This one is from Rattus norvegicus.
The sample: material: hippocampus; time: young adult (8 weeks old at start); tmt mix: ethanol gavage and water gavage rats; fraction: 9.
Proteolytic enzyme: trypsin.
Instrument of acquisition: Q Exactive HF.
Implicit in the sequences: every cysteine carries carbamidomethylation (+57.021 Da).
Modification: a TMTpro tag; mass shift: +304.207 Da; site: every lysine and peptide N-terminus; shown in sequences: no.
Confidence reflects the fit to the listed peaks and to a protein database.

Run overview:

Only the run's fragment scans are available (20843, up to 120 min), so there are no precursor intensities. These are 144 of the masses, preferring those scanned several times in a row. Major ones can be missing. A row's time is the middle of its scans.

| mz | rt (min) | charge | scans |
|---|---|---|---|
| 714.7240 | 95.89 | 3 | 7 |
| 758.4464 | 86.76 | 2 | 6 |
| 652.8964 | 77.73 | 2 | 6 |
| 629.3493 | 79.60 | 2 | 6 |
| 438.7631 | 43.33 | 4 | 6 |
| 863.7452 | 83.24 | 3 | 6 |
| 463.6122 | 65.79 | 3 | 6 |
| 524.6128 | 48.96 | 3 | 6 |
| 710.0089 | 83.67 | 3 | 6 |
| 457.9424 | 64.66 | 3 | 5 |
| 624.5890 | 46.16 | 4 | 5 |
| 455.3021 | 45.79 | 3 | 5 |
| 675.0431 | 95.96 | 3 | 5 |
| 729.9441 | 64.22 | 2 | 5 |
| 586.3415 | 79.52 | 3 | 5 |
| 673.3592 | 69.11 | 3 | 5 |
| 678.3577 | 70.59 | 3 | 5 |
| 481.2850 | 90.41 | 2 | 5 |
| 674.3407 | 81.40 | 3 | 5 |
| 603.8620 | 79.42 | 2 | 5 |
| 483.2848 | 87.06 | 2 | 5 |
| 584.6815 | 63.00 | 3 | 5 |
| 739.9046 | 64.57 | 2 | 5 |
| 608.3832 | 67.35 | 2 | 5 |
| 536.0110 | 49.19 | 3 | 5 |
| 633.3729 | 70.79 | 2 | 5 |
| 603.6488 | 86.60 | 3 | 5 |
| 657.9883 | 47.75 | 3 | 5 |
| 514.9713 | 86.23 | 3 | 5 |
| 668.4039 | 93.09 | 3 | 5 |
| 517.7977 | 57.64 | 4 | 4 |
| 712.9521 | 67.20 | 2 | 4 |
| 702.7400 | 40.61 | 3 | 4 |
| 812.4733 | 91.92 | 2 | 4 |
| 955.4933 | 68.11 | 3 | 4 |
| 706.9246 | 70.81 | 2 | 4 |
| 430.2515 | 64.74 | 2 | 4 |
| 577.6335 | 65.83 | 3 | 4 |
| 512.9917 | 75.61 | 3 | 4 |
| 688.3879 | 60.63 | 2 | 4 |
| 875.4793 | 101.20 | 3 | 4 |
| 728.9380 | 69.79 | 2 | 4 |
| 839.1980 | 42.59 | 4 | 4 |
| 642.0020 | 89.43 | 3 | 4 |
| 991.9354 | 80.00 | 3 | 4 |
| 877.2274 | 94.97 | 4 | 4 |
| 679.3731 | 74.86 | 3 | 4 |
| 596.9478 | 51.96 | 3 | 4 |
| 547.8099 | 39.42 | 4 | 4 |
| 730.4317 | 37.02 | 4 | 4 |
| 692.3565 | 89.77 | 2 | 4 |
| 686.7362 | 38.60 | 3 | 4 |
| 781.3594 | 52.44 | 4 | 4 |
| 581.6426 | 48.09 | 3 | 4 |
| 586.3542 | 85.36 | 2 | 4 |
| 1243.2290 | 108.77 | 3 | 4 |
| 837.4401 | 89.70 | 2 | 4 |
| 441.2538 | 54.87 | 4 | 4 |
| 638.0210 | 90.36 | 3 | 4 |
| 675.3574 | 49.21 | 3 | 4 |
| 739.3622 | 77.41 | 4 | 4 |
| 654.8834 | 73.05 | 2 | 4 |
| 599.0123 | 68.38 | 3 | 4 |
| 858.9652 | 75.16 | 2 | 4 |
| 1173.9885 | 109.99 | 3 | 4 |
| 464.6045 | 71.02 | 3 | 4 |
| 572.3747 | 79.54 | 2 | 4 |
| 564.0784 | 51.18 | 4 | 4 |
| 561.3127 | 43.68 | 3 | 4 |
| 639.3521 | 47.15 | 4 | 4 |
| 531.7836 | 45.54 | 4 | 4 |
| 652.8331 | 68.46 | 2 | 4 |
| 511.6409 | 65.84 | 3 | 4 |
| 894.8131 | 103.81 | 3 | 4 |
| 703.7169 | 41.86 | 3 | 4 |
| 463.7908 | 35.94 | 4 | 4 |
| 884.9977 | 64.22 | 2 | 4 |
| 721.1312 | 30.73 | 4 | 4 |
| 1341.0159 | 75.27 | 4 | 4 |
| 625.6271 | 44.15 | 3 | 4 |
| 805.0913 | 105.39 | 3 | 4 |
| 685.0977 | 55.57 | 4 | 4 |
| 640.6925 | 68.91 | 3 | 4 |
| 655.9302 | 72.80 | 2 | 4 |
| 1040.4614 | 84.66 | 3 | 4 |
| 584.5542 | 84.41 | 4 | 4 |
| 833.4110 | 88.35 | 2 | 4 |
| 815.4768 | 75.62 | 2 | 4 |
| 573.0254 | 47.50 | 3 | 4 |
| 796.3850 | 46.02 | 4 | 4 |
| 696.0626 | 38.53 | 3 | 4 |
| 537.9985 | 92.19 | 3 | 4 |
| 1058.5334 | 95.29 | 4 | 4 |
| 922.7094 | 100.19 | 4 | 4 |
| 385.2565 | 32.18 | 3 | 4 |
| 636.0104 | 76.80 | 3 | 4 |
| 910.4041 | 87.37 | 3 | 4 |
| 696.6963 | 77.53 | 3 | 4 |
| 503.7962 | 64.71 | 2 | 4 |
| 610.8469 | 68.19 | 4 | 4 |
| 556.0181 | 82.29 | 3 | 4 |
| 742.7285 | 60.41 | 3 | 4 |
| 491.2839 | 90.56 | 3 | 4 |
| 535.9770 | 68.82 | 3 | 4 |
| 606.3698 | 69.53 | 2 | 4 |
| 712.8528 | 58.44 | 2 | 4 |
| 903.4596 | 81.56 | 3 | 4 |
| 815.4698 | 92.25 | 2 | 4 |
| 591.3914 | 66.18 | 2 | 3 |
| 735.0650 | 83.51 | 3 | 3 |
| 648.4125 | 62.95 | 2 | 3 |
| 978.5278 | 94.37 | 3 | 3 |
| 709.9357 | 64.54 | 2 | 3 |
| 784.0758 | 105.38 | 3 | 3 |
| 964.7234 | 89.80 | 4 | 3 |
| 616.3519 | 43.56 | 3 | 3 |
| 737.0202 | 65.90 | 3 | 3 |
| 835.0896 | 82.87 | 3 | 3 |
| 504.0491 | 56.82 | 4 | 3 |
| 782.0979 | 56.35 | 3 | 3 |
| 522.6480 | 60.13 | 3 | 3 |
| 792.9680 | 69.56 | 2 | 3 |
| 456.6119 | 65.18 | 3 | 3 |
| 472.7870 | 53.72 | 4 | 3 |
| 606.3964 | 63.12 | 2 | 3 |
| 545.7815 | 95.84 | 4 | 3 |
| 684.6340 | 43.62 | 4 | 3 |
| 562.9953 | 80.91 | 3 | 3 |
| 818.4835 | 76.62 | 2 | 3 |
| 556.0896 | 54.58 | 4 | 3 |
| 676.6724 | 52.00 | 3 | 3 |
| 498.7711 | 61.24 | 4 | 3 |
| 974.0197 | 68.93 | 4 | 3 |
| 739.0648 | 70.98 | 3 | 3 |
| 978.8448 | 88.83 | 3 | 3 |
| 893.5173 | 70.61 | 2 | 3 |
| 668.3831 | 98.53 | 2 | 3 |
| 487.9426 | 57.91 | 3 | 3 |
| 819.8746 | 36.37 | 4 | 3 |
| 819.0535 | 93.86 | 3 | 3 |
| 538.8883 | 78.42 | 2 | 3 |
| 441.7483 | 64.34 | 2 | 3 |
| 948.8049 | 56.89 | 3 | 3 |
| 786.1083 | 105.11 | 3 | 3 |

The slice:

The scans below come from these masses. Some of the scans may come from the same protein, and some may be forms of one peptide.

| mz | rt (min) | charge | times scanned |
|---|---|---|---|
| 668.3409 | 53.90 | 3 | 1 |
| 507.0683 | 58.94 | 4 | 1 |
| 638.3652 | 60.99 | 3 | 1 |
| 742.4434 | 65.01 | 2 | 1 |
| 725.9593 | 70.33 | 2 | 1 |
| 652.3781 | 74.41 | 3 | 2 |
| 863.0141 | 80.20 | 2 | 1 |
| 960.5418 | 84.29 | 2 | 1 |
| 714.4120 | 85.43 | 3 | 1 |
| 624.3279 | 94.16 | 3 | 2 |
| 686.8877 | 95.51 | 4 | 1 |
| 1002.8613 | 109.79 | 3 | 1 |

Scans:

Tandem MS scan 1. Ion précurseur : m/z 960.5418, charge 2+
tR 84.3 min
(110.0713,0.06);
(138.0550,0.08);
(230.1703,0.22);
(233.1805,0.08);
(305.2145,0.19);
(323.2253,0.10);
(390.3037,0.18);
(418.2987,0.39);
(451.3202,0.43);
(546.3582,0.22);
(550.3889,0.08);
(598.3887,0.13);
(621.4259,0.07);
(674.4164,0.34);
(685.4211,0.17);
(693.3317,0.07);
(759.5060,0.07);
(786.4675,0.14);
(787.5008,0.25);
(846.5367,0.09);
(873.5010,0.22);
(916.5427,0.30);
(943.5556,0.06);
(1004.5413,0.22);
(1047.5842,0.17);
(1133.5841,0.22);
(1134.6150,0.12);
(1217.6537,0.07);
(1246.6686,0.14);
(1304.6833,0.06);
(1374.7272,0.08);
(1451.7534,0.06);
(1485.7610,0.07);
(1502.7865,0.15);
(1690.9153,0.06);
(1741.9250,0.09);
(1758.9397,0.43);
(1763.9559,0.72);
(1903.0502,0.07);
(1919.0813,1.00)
Candidates, best first:
* IQQIEMSTSFK, 0.99
From: Membrane-bound glycerophospholipid O-acyltransferase 2 (Mboat2, Q3T1J2)
Explained peaks:
- y1, 451.32
- b1, 418.30
- b3, 674.42
- b5, 916.54
- b4, 787.50
- b2, 546.36
- y7, 1133.58
- y6, 1004.54
- y5, 873.50
- cleaved tag, 305.21
- a1, 390.30
- b6, 1047.58
- y3, 685.42
- y10, 1502.79
- y8, 1246.67
- y4, 786.47
- y2, 598.39
- b7, 1134.62
- y9, 1374.73
- a4, 759.51
- b8-H2O, 1217.65
- y10-NH3, 1485.76
- b9-H2O, 1304.68
- b10-H2O, 1451.75

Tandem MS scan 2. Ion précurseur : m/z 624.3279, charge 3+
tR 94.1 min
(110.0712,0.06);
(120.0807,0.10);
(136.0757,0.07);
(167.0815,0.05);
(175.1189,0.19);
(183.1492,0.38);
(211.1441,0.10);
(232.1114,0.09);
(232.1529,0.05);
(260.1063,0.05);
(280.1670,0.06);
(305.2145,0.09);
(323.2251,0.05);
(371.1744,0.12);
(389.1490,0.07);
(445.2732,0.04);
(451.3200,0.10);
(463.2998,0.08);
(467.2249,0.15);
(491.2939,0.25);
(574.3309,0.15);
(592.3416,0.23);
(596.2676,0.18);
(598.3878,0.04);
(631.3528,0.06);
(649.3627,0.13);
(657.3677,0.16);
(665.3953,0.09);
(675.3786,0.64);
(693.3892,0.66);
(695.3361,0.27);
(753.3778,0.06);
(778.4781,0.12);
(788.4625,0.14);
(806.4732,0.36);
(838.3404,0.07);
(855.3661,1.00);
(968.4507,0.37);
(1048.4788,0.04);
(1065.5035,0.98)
Candidates, best first:
* WTTLPICVEYER, 0.99
From: Complement factor H (Cfh, Q91YB6)
Explained peaks:
- y6, 855.37
- y8, 1065.50
- b3, 693.39
- b3-H2O, 675.38
- int LP-CO, 183.15
- y7, 968.45
- b4, 806.47
- y5, 695.34
- b1, 491.29
- b2, 592.34
- y1, 175.12
- y4, 596.27
- b2-H2O, 574.33
- y3, 467.22
- b4-H2O, 788.46
- a4, 778.48
- int PIC, 371.17
- int LP, 211.14
- a3, 665.40
- cleaved tag, 305.21
- int CV-CO, 232.11
- a1, 463.30
- int CVE, 389.15
- immonium Y, 136.08
- y6-NH3, 838.34
- int CV, 260.11
- y8-NH3, 1048.48

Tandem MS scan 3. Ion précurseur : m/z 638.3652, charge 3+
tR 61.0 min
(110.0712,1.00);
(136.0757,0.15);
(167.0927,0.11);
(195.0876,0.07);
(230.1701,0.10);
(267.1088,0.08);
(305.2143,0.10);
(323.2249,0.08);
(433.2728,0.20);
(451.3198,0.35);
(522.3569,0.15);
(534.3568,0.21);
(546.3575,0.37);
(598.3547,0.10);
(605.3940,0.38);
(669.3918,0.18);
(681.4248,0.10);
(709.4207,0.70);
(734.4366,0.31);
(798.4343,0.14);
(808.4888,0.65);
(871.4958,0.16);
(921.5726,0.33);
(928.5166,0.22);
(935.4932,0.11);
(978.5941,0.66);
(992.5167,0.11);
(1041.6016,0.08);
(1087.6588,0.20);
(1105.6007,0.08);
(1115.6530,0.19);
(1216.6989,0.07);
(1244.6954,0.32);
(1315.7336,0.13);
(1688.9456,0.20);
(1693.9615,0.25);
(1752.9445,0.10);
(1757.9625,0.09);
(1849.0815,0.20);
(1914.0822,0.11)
Candidates, best first:
* QLYVLGHEAM(+15.99)K, 0.99
From: Ubiquitin-like modifier-activating enzyme 1 (Uba1, Q5U300)
Explained peaks:
- immonium H, 110.07
- b3, 709.42
- b6, 978.59
- b4, 808.49
- y3-CH4SO, 605.39
- b2, 546.36
- y1, 451.32
- b5, 921.57
- b8, 1244.70
- y4-CH4SO, 734.44
- y6-CH4SO, 928.52
- y2-CH4SO, 534.36
- b1, 433.27
- a7, 1087.66
- b7, 1115.65
- y3, 669.39
- y5-CH4SO, 871.50
- immonium Y, 136.08
- y4, 798.43
- b9, 1315.73
- y5, 935.49
- int GH-CO, 167.09
- y6, 992.52
- a3, 681.42
- cleaved tag, 305.21
- y2, 598.35
- y7-CH4SO, 1041.60
- int HE, 267.11
- y7, 1105.60
- a8, 1216.70
- int GH, 195.09

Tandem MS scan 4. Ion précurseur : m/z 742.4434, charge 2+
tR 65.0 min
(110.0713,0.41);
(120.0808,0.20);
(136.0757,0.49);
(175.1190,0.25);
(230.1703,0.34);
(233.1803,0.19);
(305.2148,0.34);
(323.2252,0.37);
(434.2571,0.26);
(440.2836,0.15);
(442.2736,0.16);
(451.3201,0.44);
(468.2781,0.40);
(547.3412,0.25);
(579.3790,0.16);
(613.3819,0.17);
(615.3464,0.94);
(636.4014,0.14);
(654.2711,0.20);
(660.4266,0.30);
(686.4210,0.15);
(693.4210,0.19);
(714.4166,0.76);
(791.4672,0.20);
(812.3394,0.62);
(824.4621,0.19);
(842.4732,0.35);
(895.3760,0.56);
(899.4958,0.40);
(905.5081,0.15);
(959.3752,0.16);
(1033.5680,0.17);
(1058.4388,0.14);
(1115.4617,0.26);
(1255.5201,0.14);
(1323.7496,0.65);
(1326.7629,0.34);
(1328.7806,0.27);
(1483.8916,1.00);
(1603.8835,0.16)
Candidates, best first:
* ELLMNQK, 0.99
From: Protein FAM107B (Fam107b, Q5U4F3)
Explained peaks:
- y1, 451.32
- cleaved tag, 305.21
- b3, 660.43
- b1, 434.26
- b2, 547.34
- b4, 791.47
- y3, 693.42
- y4, 824.46
- b6, 1033.57
- y2, 579.38
- b5, 905.51

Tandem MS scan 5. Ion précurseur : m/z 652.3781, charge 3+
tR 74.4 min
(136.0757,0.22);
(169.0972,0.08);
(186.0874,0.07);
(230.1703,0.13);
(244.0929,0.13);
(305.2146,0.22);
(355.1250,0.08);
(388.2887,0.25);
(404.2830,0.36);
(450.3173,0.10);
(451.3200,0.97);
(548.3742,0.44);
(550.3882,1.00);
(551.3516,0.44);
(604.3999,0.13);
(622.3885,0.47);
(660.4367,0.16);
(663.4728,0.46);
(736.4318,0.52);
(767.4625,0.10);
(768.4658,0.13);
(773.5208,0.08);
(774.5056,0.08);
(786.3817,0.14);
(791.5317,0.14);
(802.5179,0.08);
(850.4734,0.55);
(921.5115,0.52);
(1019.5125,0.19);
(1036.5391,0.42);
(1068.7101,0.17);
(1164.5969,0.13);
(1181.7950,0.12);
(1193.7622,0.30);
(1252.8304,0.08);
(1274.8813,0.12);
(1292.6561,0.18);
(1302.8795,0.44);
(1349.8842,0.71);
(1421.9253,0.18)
Candidates, best first:
* VFANNADQQLVK, 0.99
From: PCI domain-containing protein 2 (Pcid2, A0ABK0LYJ9)
Explained peaks:
- y2, 550.39
- y1, 451.32
- b5, 850.47
- b6, 921.51
- b4, 736.43
- b3, 622.39
- y3, 663.47
- b2, 551.35
- b7, 1036.54
- b1, 404.28
- cleaved tag, 305.21
- b7-NH3, 1019.51
- b9, 1292.66
- y4, 791.53
- b8, 1164.60
- int DQ, 244.09
- y4-NH3, 774.51
- y4-H2O, 773.52
- int AN, 186.09

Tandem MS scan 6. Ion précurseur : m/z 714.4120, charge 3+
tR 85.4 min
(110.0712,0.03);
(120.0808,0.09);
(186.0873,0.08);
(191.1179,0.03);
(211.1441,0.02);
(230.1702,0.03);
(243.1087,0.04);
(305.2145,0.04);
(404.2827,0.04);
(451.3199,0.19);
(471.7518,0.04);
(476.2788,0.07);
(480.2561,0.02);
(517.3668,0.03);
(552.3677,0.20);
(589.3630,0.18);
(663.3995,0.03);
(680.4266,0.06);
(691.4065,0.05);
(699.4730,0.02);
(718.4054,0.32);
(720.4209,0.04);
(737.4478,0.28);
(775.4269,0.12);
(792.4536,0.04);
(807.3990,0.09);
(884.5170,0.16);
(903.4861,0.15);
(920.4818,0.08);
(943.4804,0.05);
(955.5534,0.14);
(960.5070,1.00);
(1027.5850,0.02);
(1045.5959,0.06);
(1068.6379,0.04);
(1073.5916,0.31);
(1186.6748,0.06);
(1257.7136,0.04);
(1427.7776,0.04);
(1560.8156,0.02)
Candidates, best first:
* GNLEGQGLIAFGQTK, 0.99
From: Solute carrier family 25 member 44 (Slc25a44, A6J675)
Explained peaks:
- b7, 960.51
- b4, 718.41
- b8, 1073.59
- y4, 737.45
- y2, 552.37
- y1, 451.32
- b3, 589.36
- y5, 884.52
- b6, 903.49
- y6, 955.55
- b5, 775.43
- immonium F, 120.08
- int GQ, 186.09
- b2, 476.28
- b9, 1186.67
- y3, 680.43
- a8, 1045.60
- b7-NH3, 943.48
- y7, 1068.64
- int GQG, 243.11
- cleaved tag, 305.21
- b10, 1257.71
- y4-NH3, 720.42
- y3-NH3, 663.40

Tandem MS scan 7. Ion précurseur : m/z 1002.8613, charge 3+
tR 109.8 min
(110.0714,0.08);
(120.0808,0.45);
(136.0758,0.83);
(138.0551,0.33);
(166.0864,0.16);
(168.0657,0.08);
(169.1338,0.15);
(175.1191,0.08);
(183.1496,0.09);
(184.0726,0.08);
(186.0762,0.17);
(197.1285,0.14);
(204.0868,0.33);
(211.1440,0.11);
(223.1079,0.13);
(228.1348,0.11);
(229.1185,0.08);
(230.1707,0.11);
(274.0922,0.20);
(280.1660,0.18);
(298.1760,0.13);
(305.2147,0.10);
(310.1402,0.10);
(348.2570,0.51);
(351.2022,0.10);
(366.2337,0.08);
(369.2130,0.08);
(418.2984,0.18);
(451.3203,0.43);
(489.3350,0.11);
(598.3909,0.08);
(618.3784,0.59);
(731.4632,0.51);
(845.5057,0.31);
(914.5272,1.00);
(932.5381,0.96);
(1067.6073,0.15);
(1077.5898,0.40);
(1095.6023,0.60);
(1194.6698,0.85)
Candidates, best first:
* LAELNSYVPVTAYTGPLVEDFLSGF, 0.90
From: Ubiquitin-like modifier-activating enzyme 1 (Uba1, Q5U300)
Explained peaks:
- b6-H2O, 914.53
- b6, 932.54
- b8, 1194.67
- immonium Y, 136.08
- b7, 1095.60
- b3, 618.38
- b4, 731.46
- immonium F, 120.08
- b7-H2O, 1077.59
- b5, 845.51
- b1, 418.30
- int PVT-H2O, 280.17
- y1, 166.09
- int VP-CO, 169.13
- a7, 1067.61
- int VP, 197.13
- y2, 223.11
- int PVT, 298.18
- int PL, 211.14
- b2, 489.34
- int LN, 228.13
- cleaved tag, 305.21
- y3, 310.14
- int PL-CO, 183.15
- int PVTA, 369.21
- int VE, 229.12

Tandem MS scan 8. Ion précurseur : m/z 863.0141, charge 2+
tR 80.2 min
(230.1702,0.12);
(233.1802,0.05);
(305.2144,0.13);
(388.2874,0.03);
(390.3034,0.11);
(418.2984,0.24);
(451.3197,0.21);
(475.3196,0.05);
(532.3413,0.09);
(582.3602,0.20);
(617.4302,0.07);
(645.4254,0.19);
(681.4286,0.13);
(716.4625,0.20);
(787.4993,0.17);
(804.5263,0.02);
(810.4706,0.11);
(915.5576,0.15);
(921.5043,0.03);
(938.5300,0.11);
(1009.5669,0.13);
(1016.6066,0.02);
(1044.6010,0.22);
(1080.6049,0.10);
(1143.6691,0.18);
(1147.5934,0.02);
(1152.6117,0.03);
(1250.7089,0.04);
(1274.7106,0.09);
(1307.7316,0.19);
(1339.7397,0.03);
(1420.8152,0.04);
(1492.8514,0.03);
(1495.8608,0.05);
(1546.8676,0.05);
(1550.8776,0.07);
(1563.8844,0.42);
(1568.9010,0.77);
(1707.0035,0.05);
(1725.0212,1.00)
Candidates, best first:
* IGGLAAQEVMK, 0.99
From: Ubiquitin-like modifier-activating enzyme 1 (Uba1, Q5U300)
Explained peaks:
- parent, 1725.02
- b1, 418.30
- b8, 1044.60
- y1, 451.32
- b5, 716.46
- y2, 582.36
- y10, 1307.73
- b4, 645.43
- b9, 1143.67
- b6, 787.50
- b7, 915.56
- y6, 1009.57
- cleaved tag, 305.21
- y3, 681.43
- y4, 810.47
- y5, 938.53
- a1, 390.30
- y7, 1080.60
- b10, 1274.71
- b3, 532.34
- a4, 617.43
- b2, 475.32
- y9, 1250.71
- y5-NH3, 921.50
- a8, 1016.61

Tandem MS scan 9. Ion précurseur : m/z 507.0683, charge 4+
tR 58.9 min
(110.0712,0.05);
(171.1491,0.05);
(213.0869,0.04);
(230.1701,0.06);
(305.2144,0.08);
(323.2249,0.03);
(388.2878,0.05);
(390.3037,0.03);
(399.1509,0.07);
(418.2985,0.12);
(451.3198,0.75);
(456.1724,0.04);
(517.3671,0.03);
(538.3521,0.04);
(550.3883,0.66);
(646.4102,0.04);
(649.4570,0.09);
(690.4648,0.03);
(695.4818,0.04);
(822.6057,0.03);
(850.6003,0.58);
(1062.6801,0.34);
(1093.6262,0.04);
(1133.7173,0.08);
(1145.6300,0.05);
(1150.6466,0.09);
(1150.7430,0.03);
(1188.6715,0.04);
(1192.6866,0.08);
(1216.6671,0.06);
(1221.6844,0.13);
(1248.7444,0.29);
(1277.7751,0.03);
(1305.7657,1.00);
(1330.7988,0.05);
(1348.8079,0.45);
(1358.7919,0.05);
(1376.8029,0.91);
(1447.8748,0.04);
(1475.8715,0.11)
Candidates, best first:
* IKPDAN(+0.98)GAVVK, 0.99
From: RNA helicase (Ddx19b, A0A8I6GAE6)
Explained peaks:
- b7, 1305.77
- b8, 1376.80
- y1, 451.32
- y2, 550.39
- b2, 850.60
- a8, 1348.81
- b4, 1062.68
- b6, 1248.74
- b1, 418.30
- b9, 1475.87
- y3, 649.46
- cleaved tag, 305.21
- b5, 1133.72
- int PDAN(+0.98), 399.15
- b8-H2O, 1358.79
- int PD, 213.09
- int PDAN(+0.98)G, 456.17
- a9, 1447.87
- a7, 1277.78
- a2, 822.61
- a1, 390.30

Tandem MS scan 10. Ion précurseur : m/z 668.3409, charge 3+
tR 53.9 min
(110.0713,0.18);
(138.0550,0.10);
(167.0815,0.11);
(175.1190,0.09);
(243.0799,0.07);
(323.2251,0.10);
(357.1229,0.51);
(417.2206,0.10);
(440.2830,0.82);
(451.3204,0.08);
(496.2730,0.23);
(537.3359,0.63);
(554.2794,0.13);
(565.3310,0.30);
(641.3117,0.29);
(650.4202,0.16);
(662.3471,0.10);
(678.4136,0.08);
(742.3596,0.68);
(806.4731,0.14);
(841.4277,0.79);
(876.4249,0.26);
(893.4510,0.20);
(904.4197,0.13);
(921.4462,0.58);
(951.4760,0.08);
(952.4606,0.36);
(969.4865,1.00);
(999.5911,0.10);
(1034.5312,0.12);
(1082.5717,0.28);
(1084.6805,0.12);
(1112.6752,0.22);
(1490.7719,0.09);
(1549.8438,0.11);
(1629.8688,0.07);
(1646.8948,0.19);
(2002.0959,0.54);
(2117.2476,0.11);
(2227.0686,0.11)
Candidates, best first:
* QMN(-17.03)PYIQVTSHQNR, 0.45
* Q(-17.03)MNPYIQVTSHQNR, 0.25
The site of the modification is ambiguous.
From: Ubiquitin-like modifier-activating enzyme 1 (Uba1, Q5U300), if the peptide is right
Explained peaks, assuming the first:
- y8, 969.49
- y7, 841.43
- y6, 742.36
- b5, 921.45
- y8-NH3, 952.46
- y5, 641.31
- y9, 1082.57
- a5, 893.45
- immonium H, 110.07
- y4, 554.28
- b5-NH3, 904.42
- b6, 1034.53
- y3, 417.22
- y1, 175.12
- y8-H2O, 951.48

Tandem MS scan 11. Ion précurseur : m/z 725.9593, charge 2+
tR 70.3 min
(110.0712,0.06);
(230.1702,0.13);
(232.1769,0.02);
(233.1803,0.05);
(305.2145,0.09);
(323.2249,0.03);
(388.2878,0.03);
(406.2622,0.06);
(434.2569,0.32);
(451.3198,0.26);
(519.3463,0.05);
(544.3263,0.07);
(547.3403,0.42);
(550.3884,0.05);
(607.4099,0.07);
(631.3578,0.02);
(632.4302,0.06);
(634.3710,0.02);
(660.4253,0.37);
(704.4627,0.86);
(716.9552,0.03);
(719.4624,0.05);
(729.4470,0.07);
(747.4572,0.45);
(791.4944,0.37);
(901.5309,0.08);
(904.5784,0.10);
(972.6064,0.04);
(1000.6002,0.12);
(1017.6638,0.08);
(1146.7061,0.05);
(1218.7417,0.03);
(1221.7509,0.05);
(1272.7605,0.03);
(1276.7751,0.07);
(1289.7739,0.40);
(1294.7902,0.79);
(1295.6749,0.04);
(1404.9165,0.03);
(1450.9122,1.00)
Candidates, best first:
* ELLSPGVK, 0.99
From: Ubiquitin carboxyl-terminal hydrolase 10 (Usp10, Q3KR59)
Explained peaks:
- parent, 1450.91
- y4, 704.46
- b4, 747.46
- b2, 547.34
- y5, 791.49
- b3, 660.43
- b1, 434.26
- y1, 451.32
- b7, 1000.60
- y6, 904.58
- cleaved tag, 305.21
- b6, 901.53
- y7, 1017.66
- b4-H2O, 729.45
- y3, 607.41
- a3, 632.43
- a1, 406.26
- a2, 519.35
- y2, 550.39
- a4, 719.46
- a7, 972.61
- parent-H2O++, 716.96

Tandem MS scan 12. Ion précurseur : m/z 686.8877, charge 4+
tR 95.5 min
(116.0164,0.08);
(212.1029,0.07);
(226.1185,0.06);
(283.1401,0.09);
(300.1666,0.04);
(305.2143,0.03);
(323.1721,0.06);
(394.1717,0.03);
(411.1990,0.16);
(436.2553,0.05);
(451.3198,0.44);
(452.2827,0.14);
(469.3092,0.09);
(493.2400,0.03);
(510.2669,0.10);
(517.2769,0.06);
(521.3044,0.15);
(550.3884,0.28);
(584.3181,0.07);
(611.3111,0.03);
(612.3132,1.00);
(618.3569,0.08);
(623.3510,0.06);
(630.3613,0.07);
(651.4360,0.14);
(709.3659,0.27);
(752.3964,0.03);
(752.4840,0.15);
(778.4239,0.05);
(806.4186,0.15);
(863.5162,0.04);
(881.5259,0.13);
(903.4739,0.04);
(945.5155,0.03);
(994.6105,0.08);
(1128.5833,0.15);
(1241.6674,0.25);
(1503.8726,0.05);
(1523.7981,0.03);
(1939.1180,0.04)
Candidates, best first:
* FCPPPPQIPNAQVIETTVK, 0.99
From: Complement factor H (Cfh, Q91YB6)
Explained peaks:
- b2, 612.31
- y1, 451.32
- y2, 550.39
- b3, 709.37
- b8, 1241.67
- int PNAQ, 411.20
- y4, 752.48
- b4, 806.42
- b7, 1128.58
- y3, 651.44
- b1, 452.28
- y5, 881.53
- int PNAQV, 510.27
- int PNA, 283.14
- y6, 994.61
- int PN, 212.10
- int PPPPQI, 630.36
- a2, 584.32
- int PPPPQ, 517.28
- int PQ, 226.12
- int PPQ, 323.17
- int PNAQVI, 623.35
- a4, 778.42
- int PPQI, 436.26
- y11, 1503.87
- b5, 903.47
- y15, 1939.12
- y5-H2O, 863.52
- cleaved tag, 305.21
- b11, 1523.80

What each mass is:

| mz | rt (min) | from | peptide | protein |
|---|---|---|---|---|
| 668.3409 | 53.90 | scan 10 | QMN(-17.03)PYIQVTSHQNR (only a guess) | Uba1, if the peptide is right |
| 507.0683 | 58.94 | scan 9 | IKPDAN(+0.98)GAVVK | Ddx19b |
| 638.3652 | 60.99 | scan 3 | QLYVLGHEAM(+15.99)K | Uba1 |
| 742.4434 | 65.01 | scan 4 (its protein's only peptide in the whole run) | ELLMNQK | Fam107b (rests on one peptide) |
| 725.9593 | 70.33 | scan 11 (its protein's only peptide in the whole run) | ELLSPGVK | Usp10 (rests on one peptide) |
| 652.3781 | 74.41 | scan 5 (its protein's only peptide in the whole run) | VFANNADQQLVK | Pcid2 (rests on one peptide) |
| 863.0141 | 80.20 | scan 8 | IGGLAAQEVMK | Uba1 |
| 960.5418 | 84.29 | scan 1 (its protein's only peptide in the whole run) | IQQIEMSTSFK | Mboat2 (rests on one peptide) |
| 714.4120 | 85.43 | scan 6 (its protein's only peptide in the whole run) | GNLEGQGLIAFGQTK | Slc25a44 (rests on one peptide) |
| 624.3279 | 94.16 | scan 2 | WTTLPICVEYER | Cfh |
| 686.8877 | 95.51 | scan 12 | FCPPPPQIPNAQVIETTVK | Cfh |
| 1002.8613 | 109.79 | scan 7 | LAELNSYVPVTAYTGPLVEDFLSGF | Uba1 |

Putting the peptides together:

- Scans 2 and 12: 2 peptides of Complement factor H (Cfh, Q91YB6). These scans cover residues 677-688 and 809-827 of its 1236 residues.
- Scans 3, 7 and 8: 3 peptides of Ubiquitin-like modifier-activating enzyme 1 (Uba1, Q5U300). These scans cover residues 58-68, 135-159 and 401-411 of its 1058 residues. Scan 10 may belong here too.